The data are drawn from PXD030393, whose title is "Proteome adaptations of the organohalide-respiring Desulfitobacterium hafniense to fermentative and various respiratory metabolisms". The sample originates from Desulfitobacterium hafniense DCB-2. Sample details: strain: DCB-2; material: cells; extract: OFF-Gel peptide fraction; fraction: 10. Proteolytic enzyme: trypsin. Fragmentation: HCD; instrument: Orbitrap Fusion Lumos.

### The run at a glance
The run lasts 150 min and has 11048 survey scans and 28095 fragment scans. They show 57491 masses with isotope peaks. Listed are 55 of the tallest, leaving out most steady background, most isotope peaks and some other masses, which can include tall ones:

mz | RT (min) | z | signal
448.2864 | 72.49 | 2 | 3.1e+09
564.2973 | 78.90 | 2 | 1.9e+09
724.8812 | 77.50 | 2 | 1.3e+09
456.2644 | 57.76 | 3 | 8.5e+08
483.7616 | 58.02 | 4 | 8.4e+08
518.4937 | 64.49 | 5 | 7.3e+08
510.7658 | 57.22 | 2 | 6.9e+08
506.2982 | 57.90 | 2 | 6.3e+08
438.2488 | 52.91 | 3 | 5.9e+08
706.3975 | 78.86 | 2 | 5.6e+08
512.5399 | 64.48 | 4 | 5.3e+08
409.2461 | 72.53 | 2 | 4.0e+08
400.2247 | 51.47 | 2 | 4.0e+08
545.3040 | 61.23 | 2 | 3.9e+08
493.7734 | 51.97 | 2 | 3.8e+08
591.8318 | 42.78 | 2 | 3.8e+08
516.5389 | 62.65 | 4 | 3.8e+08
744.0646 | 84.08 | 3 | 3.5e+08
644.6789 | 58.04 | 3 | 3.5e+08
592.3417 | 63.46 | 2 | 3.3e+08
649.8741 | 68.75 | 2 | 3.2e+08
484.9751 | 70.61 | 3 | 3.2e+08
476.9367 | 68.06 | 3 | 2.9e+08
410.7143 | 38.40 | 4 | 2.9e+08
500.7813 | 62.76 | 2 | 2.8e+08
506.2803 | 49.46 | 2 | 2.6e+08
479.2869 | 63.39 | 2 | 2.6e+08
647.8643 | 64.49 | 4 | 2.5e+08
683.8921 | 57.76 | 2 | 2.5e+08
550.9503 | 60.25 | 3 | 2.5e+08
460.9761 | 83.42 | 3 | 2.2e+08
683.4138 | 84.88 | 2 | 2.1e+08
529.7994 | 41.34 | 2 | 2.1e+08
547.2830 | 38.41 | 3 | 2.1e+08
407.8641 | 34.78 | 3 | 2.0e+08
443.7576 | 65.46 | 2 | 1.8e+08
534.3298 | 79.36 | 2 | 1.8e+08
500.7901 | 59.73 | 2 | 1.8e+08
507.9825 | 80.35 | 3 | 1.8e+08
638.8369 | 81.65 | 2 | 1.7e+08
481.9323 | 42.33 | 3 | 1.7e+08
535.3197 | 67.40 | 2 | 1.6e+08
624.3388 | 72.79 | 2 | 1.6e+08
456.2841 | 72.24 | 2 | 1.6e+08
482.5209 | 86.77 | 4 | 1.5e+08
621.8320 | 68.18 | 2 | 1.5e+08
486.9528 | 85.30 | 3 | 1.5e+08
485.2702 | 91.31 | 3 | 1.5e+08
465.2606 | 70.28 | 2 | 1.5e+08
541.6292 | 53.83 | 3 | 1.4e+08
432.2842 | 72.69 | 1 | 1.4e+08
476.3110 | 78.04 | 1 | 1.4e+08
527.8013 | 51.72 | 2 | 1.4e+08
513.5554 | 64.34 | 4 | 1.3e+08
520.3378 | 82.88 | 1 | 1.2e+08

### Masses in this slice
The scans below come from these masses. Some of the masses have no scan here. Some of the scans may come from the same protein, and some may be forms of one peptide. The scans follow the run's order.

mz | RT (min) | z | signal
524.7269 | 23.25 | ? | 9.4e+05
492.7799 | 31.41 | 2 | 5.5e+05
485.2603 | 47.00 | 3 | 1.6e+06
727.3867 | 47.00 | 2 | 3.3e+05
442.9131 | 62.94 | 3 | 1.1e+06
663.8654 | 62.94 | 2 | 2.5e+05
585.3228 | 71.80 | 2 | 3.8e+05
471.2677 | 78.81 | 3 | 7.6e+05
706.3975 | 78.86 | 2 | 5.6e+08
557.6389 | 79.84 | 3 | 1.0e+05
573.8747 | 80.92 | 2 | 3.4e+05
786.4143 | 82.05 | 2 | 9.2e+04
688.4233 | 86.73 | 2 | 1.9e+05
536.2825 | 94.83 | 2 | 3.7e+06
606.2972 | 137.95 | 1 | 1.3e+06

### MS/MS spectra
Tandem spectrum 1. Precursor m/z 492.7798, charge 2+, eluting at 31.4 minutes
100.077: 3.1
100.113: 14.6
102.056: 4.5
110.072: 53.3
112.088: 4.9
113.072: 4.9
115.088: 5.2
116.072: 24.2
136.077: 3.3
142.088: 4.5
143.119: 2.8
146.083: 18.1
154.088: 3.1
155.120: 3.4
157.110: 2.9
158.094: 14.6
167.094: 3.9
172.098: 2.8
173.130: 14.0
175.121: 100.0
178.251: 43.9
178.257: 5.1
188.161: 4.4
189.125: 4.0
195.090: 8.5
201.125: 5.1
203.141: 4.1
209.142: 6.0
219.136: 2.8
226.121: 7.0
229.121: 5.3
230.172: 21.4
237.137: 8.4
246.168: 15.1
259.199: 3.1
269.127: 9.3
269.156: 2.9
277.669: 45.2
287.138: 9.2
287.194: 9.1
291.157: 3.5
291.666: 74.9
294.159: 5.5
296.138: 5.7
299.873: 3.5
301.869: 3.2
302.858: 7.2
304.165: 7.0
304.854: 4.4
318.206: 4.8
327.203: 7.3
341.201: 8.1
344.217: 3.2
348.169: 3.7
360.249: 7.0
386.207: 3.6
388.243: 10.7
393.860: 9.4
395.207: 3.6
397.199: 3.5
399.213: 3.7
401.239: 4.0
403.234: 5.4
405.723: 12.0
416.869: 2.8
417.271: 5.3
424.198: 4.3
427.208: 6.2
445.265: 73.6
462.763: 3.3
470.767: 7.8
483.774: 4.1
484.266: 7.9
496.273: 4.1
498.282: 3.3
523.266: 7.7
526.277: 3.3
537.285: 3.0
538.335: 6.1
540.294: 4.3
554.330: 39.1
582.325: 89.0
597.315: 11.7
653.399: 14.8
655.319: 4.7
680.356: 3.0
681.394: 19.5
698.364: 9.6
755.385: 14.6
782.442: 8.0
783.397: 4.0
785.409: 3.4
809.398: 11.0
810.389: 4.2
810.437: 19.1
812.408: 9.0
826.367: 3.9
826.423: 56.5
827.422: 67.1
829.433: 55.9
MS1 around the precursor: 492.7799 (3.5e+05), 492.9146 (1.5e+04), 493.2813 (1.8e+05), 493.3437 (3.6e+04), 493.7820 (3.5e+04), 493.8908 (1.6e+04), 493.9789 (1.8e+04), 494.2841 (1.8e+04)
Peptide call: [TMT6plex]-GTGHVER [98%]
Fragment annotation:
- y_1, 175.121
- b_4, 582.325
- b_4++, 291.666
- b_3, 445.265
- immonium H, 110.072
- a_4, 554.330
- intact tag, 230.172
- b_5, 681.394
- b_6, 810.437
- a_5, 653.399
- y_1-NH3, 158.094
- b_6++, 405.723
- y_5, 597.315
- b_2, 388.243
- y_6, 698.364
- y_2-NH3, 287.138
- b_1, 287.194
- int. GH, 195.090
- int. HV, 237.137
- b_5++, 341.201
- a_6, 782.442
- precursor-NH3++, 484.266
- y_4-NH3, 523.266
- y_2, 304.165
- a_2, 360.249
- int. HV-CO, 209.142
- int. TGH, 296.138
- int. GHV, 294.159
- y_3, 403.234
- int. VE, 229.121
- a_3, 417.271
- int. VE-CO, 201.125
- immonium R-NH3, 112.088
- immonium E, 102.056
- y_4, 540.294
- precursor-H2O++, 483.774
- int. GH-CO, 167.094
- int. TGHV, 395.207
- y_3-NH3, 386.207
- a_1, 259.199
- y_6-H2O, 680.356
- y_1-H2O, 157.110

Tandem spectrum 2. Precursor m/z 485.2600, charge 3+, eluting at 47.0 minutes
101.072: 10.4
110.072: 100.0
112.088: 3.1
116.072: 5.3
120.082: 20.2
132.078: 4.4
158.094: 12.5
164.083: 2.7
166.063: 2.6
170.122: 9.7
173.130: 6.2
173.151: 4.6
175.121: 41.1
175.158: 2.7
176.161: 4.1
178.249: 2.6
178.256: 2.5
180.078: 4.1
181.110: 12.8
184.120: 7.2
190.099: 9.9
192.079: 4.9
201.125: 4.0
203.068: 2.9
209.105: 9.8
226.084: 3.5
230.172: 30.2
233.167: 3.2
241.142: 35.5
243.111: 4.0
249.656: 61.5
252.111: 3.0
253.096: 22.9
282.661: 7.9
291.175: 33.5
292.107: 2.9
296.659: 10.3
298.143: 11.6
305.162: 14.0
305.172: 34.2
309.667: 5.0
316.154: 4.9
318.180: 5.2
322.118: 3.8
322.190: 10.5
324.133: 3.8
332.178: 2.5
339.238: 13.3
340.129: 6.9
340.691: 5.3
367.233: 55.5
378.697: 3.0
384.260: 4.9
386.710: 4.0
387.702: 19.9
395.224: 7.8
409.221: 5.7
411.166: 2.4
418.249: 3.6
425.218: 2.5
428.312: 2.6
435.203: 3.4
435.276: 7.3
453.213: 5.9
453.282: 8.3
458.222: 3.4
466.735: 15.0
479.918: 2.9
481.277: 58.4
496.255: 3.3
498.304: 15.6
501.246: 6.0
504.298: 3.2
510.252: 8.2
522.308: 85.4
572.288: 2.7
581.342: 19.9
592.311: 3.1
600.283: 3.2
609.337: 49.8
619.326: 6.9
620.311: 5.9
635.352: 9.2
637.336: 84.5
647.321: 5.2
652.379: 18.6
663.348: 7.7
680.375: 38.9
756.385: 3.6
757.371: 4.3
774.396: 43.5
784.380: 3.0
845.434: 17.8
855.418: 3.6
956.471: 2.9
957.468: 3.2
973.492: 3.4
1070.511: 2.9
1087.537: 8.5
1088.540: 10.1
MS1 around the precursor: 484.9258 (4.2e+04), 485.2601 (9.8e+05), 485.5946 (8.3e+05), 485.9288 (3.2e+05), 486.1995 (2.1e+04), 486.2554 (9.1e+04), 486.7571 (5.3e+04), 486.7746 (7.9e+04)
Peptide call: [TMT6plex]-HNQAHDSLFR [99%]
Fragment annotation:
- immonium H, 110.072
- y_4, 522.308
- y_5, 637.336
- b_2, 481.277
- b_1, 367.233
- b_3, 609.337
- y_6, 774.396
- y_1, 175.121
- b_4, 680.375
- b_2++, 241.142
- b_3++, 305.172
- intact tag, 230.172
- int. HD, 253.096
- immonium F, 120.082
- y_6++, 387.702
- a_3, 581.342
- a_4, 652.379
- y_7, 845.434
- b_6++, 466.735
- y_2-NH3, 305.162
- a_1, 339.238
- int. AH-CO, 181.110
- y_1-NH3, 158.094
- int. DSL-H2O, 298.143
- y_2, 322.190
- immonium Q, 101.072
- b_3-NH3++, 296.659
- y_9 M+1, 1088.540
- int. AH, 209.105
- y_9, 1087.537
- a_2, 453.282
- b_7++, 510.252
- b_4-NH3, 663.348
- y_3, 435.276
- b_1++, 184.120
- y_5-H2O, 619.326
- int. HDS, 340.129
- int. SL-CO, 173.130
- b_7-H2O++, 501.246
- y_5-NH3, 620.311
- int. HDSL, 453.213
- b_5++, 409.221
- b_4++, 340.691
- int. DSL, 316.154
- y_6-NH3, 757.371
- int. NQ, 243.111
- int. SL, 201.125
- int. HDS-H2O, 322.118
- int. AHD, 324.133
- y_3-NH3, 418.249
- y_6-H2O, 756.385
- y_8, 973.492
- b_6-NH3++, 458.222
- y_4-H2O, 504.298
- y_8-NH3 M+1, 957.468
- immonium R-NH3, 112.088
- b_3-NH3, 592.311
- y_6-H2O++, 378.697
- y_9-NH3, 1070.511
- int. DS, 203.068
- y_8-NH3, 956.471
- b_4-NH3++, 332.178
- int. AHDS, 411.166

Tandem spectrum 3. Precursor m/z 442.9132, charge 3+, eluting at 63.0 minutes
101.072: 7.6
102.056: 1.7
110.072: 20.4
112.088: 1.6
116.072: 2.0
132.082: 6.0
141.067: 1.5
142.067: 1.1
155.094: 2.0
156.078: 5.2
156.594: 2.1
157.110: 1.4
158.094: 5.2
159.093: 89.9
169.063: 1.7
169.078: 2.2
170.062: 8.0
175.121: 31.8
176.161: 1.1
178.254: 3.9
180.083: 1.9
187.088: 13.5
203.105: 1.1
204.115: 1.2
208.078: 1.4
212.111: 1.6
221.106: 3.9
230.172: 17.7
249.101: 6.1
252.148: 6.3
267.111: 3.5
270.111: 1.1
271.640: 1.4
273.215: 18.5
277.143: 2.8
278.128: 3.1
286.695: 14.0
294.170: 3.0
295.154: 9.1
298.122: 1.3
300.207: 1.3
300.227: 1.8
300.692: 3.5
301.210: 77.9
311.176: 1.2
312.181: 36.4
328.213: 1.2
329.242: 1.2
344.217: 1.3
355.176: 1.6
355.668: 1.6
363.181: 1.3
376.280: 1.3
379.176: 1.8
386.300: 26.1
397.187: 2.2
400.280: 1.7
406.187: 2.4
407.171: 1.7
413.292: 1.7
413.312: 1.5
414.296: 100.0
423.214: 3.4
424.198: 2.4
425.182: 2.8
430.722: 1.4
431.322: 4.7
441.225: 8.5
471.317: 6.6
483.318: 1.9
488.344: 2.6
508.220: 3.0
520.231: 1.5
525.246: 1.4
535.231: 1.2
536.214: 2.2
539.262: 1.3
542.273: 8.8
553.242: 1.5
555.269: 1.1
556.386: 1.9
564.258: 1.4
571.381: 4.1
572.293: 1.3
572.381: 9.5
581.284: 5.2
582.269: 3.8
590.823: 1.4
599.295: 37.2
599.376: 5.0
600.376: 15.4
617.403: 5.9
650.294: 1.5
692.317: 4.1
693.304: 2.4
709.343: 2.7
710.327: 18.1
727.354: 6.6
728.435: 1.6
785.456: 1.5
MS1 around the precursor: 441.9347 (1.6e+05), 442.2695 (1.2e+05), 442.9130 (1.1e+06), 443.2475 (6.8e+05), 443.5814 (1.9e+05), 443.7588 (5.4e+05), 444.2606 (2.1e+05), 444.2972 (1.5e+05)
Peptide call: [TMT6plex]-ALWQGTQ[Deamidated]HR [99%]
Fragment annotation:
- b_2, 414.296
- immonium W, 159.093
- b_1, 301.210
- y_5, 599.295
- y_2, 312.181
- y_1, 175.121
- a_2, 386.300
- immonium H, 110.072
- a_1, 273.215
- y_6-NH3, 710.327
- intact tag, 230.172
- b_3, 600.376
- a_3, 572.381
- y_2-NH3, 295.154
- y_4, 542.273
- y_3, 441.225
- immonium Q, 101.072
- y_6, 727.354
- y_1-NH3, 158.094
- y_5-H2O, 581.284
- y_5-NH3, 582.269
- int. Q[Deamidated]H, 267.111
- y_3-H2O, 423.214
- y_2-H2O, 294.170
- int. GTQ[Deamidated]H, 425.182
- y_6-H2O, 709.343
- y_3-NH3, 424.198
- y_2++, 156.594
- b_4, 728.435
- immonium R-NH3, 112.088
- y_6-H2O++, 355.176
- y_6-NH3++, 355.668
- b_5, 785.456
- y_4++, 271.640
- y_1-H2O, 157.110
- y_4-NH3, 525.246

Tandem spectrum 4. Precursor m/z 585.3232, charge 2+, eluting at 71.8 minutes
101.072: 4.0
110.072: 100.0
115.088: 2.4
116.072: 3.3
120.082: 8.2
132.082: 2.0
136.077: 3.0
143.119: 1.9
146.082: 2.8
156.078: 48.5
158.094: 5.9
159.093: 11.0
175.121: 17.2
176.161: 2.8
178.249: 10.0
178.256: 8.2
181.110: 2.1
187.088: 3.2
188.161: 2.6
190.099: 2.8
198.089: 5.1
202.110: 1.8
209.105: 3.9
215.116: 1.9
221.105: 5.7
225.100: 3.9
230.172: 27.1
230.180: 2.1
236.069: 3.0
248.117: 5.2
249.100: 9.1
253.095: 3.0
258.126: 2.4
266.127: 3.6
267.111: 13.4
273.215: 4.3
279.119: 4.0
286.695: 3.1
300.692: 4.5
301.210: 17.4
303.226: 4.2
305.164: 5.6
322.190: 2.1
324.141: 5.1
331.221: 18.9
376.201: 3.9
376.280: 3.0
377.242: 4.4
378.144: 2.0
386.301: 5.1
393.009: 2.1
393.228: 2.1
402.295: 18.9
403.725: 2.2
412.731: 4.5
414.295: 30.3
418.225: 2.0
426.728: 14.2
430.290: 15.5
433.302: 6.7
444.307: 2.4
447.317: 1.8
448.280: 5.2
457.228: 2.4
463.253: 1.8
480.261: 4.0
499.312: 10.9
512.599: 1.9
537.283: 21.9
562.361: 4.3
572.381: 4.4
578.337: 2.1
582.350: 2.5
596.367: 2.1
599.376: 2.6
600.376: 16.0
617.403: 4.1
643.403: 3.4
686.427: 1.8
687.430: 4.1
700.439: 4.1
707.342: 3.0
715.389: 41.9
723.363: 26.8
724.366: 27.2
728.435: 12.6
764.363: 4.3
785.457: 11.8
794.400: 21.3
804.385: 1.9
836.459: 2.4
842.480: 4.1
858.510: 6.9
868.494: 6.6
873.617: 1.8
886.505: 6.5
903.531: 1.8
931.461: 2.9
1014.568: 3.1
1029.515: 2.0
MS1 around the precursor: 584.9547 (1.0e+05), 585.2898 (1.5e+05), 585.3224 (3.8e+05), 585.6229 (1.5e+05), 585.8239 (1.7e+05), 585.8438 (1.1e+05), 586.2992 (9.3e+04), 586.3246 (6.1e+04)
Against scan 3, this peptide measures about 157.09 Da lighter. Recurring here: scan 3's b_1, b_2, b_3, b_4 and b_5.
Peptide call: [TMT6plex]-ALWQGTQH [99%]
Fragment annotation:
- immonium H, 110.072
- y_1, 156.078
- b_2, 414.295
- intact tag, 230.172
- b_1, 301.210
- b_3, 600.376
- y_2-NH3, 267.111
- b_4, 728.435
- b_5, 785.457
- immonium W, 159.093
- a_6, 858.510
- b_6-H2O, 868.494
- b_6, 886.505
- a_2, 386.301
- a_3, 572.381
- a_1, 273.215
- a_4, 700.439
- immonium Q, 101.072
- y_2-H2O, 266.127
- b_7, 1014.568

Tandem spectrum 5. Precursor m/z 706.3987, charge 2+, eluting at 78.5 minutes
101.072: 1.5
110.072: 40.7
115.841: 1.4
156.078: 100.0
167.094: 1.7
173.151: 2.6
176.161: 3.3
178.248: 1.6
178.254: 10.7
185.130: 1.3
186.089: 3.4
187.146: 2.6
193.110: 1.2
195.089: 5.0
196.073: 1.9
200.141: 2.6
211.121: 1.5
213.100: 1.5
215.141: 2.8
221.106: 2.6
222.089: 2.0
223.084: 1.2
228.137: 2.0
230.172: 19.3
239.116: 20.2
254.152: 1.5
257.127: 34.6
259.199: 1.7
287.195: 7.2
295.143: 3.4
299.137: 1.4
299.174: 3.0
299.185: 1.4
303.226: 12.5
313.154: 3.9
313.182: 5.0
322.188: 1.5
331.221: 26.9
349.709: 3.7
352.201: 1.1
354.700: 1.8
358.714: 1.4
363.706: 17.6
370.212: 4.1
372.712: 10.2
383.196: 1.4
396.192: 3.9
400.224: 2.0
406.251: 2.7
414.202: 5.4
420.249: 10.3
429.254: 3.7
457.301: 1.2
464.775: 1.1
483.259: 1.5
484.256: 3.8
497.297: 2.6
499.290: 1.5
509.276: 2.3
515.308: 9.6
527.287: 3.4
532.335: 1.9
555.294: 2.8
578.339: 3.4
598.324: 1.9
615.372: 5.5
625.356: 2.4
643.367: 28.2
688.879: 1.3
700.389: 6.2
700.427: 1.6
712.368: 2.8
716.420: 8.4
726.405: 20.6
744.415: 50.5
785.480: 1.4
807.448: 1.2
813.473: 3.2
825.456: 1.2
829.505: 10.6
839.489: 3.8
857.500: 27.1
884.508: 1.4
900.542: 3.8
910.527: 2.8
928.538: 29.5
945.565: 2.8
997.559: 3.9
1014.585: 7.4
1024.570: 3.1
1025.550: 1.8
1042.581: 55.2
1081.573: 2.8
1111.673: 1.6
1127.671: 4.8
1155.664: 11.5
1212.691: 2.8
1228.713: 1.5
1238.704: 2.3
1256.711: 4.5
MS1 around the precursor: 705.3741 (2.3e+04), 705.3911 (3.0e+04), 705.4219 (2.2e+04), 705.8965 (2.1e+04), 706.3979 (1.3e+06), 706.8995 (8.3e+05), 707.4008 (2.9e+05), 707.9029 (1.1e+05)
Peptide call: [TMT6plex]-TPSQTLANLTH [99%]
Fragment annotation:
- y_1, 156.078
- b_8, 1042.581
- b_5, 744.415
- immonium H, 110.072
- y_2, 257.127
- b_7, 928.538
- b_4, 643.367
- b_6, 857.500
- b_1, 331.221
- b_5-H2O, 726.405
- y_2-H2O, 239.116
- intact tag, 230.172
- a_1, 303.226
- b_9, 1155.664
- a_6, 829.505
- b_3, 515.308
- a_5, 716.420
- a_8, 1014.585
- a_4, 615.372
- int. PSQT, 414.202
- a_9, 1127.671
- b_10, 1256.711
- y_3, 370.212
- int. PSQ, 313.154
- y_4, 484.256
- a_7, 900.542
- b_6-H2O, 839.489
- int. PSQ-H2O, 295.143
- int. AN, 186.089
- int. PSQTL, 527.287
- b_8-H2O, 1024.570
- int. LAN, 299.174
- b_7-H2O, 910.527
- y_10, 1081.573
- int. TL, 215.141
- y_5, 555.294
- int. TL-CO, 187.146
- int. NL-CO, 200.141
- b_3-H2O, 497.297
- b_4-H2O, 625.356
- b_10-H2O, 1238.704
- int. NL, 228.137
- int. TLAN, 400.224
- int. PSQTLA, 598.324
- b_8-NH3, 1025.550
- a_10, 1228.713
- immonium Q, 101.072
- int. LA, 185.130
- y_3-H2O, 352.201

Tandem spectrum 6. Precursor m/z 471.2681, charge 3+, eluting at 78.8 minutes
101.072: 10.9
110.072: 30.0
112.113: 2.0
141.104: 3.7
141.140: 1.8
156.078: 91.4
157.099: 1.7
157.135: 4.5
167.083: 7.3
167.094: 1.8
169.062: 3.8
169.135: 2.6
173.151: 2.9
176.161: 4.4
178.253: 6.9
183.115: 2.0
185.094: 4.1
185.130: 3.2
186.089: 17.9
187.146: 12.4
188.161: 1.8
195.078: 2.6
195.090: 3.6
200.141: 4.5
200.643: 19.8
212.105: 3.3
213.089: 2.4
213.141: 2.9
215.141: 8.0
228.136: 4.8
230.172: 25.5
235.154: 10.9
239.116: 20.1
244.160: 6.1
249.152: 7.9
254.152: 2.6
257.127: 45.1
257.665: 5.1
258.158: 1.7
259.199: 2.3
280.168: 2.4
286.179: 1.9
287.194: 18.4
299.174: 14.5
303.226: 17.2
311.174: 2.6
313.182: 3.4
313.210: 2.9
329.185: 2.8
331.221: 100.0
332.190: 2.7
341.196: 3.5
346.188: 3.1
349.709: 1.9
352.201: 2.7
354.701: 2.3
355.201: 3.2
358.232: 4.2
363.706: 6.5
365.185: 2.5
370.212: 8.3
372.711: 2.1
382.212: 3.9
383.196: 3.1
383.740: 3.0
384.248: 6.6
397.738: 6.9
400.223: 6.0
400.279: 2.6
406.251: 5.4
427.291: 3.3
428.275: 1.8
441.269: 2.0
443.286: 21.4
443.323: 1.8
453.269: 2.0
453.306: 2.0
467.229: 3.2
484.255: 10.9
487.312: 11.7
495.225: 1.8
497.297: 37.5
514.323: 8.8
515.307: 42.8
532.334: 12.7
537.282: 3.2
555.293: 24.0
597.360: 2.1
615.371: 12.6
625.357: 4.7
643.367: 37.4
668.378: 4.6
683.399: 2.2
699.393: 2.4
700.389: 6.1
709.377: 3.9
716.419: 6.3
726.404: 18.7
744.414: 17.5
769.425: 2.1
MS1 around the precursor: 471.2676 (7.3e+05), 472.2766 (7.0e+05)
Same neutral mass as scan 5, at another charge and at about the same time. Recurring here: scan 5's b_3, b_4, b_5, y_1, y_2, y_3, y_4 and y_5.
Peptide call: [TMT6plex]-TPSQTLANLTH [99%]
Fragment annotation:
- b_1, 331.221
- y_1, 156.078
- y_2, 257.127
- b_3, 515.307
- b_3-H2O, 497.297
- b_4, 643.367
- immonium H, 110.072
- intact tag, 230.172
- y_5, 555.293
- y_2-H2O, 239.116
- b_5-H2O, 726.404
- int. AN, 186.089
- b_5, 744.414
- a_1, 303.226
- int. LAN, 299.174
- a_4, 615.371
- int. TL-CO, 187.146
- a_3, 487.312
- y_4, 484.255
- immonium Q, 101.072
- y_3, 370.212
- int. TL, 215.141
- int. PS-H2O, 167.083
- a_5, 716.419
- int. TLAN, 400.223
- int. NL, 228.136
- b_4-H2O, 625.357
- y_6, 668.378
- int. LA-CO, 157.135
- int. NL-CO, 200.141
- int. PS, 185.094
- y_4-NH3, 467.229
- y_5-H2O, 537.282
- int. LA, 185.130
- int. NLT, 329.185
- y_3-H2O, 352.201
- int. NLT-H2O, 311.174
- a_2, 400.279
- y_7, 769.425
- int. TLA, 286.179
- b_2, 428.275
- int. PS-CO, 157.099

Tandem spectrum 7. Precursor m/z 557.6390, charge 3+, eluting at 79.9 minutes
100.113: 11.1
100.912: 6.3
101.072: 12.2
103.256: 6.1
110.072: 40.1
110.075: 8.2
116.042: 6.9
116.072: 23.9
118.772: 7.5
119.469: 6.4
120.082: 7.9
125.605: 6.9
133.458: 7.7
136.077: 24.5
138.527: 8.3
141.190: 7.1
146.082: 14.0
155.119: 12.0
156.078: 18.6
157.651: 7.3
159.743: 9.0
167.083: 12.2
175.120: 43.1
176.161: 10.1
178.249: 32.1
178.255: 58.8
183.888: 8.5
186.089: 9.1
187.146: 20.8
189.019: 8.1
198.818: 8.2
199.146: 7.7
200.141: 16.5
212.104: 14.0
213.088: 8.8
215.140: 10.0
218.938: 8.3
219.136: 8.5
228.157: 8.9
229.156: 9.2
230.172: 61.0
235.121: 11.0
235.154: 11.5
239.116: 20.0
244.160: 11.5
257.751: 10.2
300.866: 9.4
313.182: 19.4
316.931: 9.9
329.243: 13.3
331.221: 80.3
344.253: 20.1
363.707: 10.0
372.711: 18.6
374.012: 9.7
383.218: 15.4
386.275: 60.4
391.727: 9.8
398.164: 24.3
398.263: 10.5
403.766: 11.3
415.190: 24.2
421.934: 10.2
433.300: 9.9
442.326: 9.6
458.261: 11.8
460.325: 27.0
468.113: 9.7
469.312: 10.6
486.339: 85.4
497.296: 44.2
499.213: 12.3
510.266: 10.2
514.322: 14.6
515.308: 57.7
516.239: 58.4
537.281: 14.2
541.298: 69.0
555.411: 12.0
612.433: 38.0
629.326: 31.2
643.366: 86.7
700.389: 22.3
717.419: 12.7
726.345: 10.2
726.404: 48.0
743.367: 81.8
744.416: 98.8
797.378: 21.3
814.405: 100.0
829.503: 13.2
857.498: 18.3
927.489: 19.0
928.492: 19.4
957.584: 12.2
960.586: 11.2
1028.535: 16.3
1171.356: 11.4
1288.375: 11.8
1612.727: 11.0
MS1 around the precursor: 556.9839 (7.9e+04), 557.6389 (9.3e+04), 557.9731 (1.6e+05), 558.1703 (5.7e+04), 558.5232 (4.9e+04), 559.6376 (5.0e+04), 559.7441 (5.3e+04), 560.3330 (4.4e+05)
Against scan 5, the neutral mass is about 259.11 Da heavier. Shared peaks include scan 5's b_1, b_3, b_4, b_5 and b_6. Moved by the same mass: that scan's y_1 to 415.190 (y_3 here), y_2 to 516.239 (y_4 here), y_3 to 629.326 (y_5 here), y_4 to 743.367 (y_6 here), y_5 to 814.405 (y_7 here).
Peptide call: [TMT6plex]-TPSQTLANLTHCR [99%]
Fragment annotation:
- y_7, 814.405
- b_5, 744.416
- b_4, 643.366
- y_6, 743.367
- b_1, 331.221
- intact tag, 230.172
- y_4, 516.239
- b_3, 515.308
- b_5-H2O, 726.404
- b_3-H2O, 497.296
- y_1, 175.120
- immonium H, 110.072
- y_5, 629.326
- y_3-NH3, 398.164
- y_3, 415.190
- y_7-NH3, 797.378
- int. TL-CO, 187.146
- int. TH, 239.116
- y_8 M+1, 928.492
- y_8, 927.489
- b_6, 857.498
- y_9, 1028.535
- a_6, 829.503
- y_4-NH3, 499.213
- immonium Q, 101.072
- y_6-NH3, 726.345
- int. TL, 215.140
- int. AN, 186.089

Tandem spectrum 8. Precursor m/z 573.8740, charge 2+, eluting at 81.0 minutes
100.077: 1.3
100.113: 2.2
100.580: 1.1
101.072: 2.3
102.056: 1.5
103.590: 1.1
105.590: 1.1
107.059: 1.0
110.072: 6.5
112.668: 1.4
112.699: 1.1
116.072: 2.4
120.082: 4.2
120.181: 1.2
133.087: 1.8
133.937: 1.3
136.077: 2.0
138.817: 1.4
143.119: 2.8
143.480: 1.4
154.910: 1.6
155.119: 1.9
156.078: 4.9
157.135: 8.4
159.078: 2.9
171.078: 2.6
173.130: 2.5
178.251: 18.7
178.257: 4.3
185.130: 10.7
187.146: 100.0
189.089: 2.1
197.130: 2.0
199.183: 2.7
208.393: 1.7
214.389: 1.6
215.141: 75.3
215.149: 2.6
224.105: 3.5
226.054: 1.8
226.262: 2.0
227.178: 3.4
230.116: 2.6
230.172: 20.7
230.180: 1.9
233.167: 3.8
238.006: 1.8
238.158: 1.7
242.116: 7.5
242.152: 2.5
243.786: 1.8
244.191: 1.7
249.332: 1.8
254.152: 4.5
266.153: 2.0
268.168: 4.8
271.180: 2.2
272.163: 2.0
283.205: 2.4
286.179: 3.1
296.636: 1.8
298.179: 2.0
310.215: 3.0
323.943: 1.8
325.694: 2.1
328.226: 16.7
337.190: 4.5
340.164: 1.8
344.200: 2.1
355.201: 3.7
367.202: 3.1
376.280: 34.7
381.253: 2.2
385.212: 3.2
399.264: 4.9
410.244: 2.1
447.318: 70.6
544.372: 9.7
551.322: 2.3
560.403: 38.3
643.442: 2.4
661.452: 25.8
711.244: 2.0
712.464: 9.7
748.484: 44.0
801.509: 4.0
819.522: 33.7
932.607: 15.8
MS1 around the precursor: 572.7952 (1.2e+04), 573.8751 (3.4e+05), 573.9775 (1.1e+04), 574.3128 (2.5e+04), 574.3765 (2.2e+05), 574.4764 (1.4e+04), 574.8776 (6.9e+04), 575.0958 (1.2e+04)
Peptide call: TLLASTLAK[TMT6plex] [99%]
Fragment annotation:
- a_2, 187.146
- b_2, 215.141
- y_2, 447.318
- y_5, 748.484
- y_3, 560.403
- y_1, 376.280
- y_6, 819.522
- y_4, 661.452
- intact tag, 230.172
- b_3, 328.226
- y_7, 932.607
- int. LA, 185.130
- int. LA-CO, 157.135
- b_4, 399.264
- int. TLA-H2O, 268.168
- int. LAS-H2O, 254.152
- y_6-H2O, 801.509
- int. LL, 227.178
- int. TLA, 286.179
- b_3-H2O, 310.215
- int. AS, 159.078
- int. LL-CO, 199.183
- int. ST-H2O, 171.078
- y_4-H2O, 643.442
- b_4-H2O, 381.253
- int. ST, 189.089
- b_2-H2O, 197.130
- int. LAS, 272.163

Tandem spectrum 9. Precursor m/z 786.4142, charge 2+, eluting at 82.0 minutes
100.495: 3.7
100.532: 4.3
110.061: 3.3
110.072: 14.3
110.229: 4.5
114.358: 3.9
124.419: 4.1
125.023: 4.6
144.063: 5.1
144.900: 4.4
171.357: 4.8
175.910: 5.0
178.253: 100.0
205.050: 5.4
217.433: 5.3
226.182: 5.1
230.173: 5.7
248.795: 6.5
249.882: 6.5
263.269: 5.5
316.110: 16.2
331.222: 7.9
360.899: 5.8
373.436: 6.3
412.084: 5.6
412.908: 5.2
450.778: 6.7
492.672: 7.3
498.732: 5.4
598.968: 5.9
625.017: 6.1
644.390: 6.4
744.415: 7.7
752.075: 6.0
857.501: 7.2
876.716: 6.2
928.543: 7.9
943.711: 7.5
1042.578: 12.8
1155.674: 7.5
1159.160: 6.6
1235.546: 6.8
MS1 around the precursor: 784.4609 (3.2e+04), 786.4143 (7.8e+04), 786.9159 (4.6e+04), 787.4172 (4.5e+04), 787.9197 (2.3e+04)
Against scan 7, the neutral mass is about 99.08 Da lighter. Shared peaks include scan 7's b_1, b_5 and b_6. Moved by the same mass: scan 7's y_3 to 316.110 (y_2 here).
Peptide call: [TMT6plex]-TPSQTLANLTHC[Carbamidomethyl] [99%]
Fragment annotation:
- y_2, 316.110
- immonium H, 110.072
- b_8, 1042.578
- b_7, 928.543
- b_1, 331.222
- b_5, 744.415
- b_9, 1155.674
- b_6, 857.501
- intact tag, 230.173

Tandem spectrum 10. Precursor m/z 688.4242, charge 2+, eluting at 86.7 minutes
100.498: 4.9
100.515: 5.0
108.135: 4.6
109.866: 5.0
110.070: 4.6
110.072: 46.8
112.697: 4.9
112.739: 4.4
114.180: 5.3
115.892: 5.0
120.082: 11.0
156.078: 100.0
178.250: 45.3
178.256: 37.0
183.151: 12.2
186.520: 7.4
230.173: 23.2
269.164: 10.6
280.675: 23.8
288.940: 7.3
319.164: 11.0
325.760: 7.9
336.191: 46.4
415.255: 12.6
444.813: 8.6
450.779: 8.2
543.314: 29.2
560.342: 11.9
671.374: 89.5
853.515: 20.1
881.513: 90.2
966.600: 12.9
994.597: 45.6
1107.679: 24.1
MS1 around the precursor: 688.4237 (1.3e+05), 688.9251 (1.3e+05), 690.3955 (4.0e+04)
Peptide call: [TMT6plex]-GQQQPLILIH [99%]
Fragment annotation:
- y_1, 156.078
- b_6, 881.513
- b_4, 671.374
- b_7, 994.597
- b_3, 543.314
- b_8, 1107.679
- intact tag, 230.173
- a_6, 853.515
- a_7, 966.600
- b_2, 415.255
- y_2, 269.164
- immonium H, 110.070

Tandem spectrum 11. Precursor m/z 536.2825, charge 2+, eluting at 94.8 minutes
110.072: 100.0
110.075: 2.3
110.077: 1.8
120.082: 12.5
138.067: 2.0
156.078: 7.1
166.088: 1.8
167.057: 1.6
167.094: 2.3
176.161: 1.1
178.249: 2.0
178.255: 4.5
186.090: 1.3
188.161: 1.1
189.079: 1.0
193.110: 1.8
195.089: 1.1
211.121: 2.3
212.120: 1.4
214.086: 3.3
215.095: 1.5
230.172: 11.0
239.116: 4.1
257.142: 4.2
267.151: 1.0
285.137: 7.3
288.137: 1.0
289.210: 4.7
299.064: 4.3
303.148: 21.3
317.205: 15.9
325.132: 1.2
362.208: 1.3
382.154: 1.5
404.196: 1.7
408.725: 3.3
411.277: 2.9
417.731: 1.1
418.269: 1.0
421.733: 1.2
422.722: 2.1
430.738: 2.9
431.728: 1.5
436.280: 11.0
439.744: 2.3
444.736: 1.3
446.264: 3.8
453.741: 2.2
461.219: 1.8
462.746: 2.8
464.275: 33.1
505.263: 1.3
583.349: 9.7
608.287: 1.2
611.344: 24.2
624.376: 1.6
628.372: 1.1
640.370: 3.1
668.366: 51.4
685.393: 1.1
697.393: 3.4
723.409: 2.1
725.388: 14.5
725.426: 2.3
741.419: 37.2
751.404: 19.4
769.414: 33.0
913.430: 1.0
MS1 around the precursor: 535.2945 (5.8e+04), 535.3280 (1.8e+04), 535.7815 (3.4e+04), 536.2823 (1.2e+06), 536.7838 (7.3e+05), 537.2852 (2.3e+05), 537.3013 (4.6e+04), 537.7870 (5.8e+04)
Peptide call: [TMT6plex]-SFFGTHF [99%]
Fragment annotation:
- immonium H, 110.072
- b_4, 668.366
- a_5, 741.419
- b_2, 464.275
- b_5, 769.414
- b_3, 611.344
- y_2, 303.148
- b_5-H2O, 751.404
- b_1, 317.205
- immonium F, 120.082
- intact tag, 230.172
- a_2, 436.280
- a_3, 583.349
- y_2-H2O, 285.137
- a_1, 289.210
- int. TH, 239.116
- b_2-H2O, 446.264
- a_4, 640.370
- int. TH-CO, 211.121
- b_6++, 453.741
- y_4, 461.219
- y_1, 166.088
- y_3, 404.196
- b_6-H2O++, 444.736
- y_5, 608.287

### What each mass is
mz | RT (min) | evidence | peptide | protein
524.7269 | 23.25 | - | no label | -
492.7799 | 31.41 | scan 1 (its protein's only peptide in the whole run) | [TMT6plex]-GTGHVER | Efflux transporter, RND family, MFP subunit (B8G1J9) (rests on one peptide)
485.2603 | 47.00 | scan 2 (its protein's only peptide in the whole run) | [TMT6plex]-HNQAHDSLFR | Transcriptional regulator, TetR family (B8FU70) (rests on one peptide)
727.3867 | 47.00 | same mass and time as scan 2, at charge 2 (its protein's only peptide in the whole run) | [TMT6plex]-HNQAHDSLFR | Transcriptional regulator, TetR family (B8FU70) (rests on one peptide)
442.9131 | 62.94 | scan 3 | [TMT6plex]-ALWQGTQ[Deamidated]HR | CRISPR-associated protein, CT1132 family (B8FSG4)
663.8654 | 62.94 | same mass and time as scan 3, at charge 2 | [TMT6plex]-ALWQGTQ[Deamidated]HR | CRISPR-associated protein, CT1132 family (B8FSG4)
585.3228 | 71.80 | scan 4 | [TMT6plex]-ALWQGTQH | CRISPR-associated protein, CT1132 family (B8FSG4)
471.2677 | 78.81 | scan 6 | [TMT6plex]-TPSQTLANLTH | CO dehydrogenase/acetyl-CoA synthase delta subunit, TIM barrel (B8FXA1)
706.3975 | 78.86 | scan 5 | [TMT6plex]-TPSQTLANLTH | CO dehydrogenase/acetyl-CoA synthase delta subunit, TIM barrel (B8FXA1)
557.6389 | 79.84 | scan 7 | [TMT6plex]-TPSQTLANLTHCR | CO dehydrogenase/acetyl-CoA synthase delta subunit, TIM barrel (B8FXA1)
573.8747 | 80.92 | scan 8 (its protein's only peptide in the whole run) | TLLASTLAK[TMT6plex] | clpX (rests on one peptide)
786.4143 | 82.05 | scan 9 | [TMT6plex]-TPSQTLANLTHC[Carbamidomethyl] | CO dehydrogenase/acetyl-CoA synthase delta subunit, TIM barrel (B8FXA1)
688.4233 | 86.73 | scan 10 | [TMT6plex]-GQQQPLILIH | CRISPR-associated protein, CT1132 family (B8FSG4)
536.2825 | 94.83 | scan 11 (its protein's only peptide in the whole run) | [TMT6plex]-SFFGTHF | 3-hydroxyacyl-CoA dehydrogenase NAD-binding (B8FWN5) (rests on one peptide)
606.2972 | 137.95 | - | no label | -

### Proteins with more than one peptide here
- Scans 3, 4 and 10: 3 peptides of CRISPR-associated protein, CT1132 family (Dhaf_3938, B8FSG4). These scans cover residues 211-219 and 225-234 of its 316 residues.
- Scans 5, 6, 7 and 9: 3 peptides of CO dehydrogenase/acetyl-CoA synthase delta subunit, TIM barrel (Dhaf_2796, B8FXA1). These scans cover residues 234-246 of its 440 residues.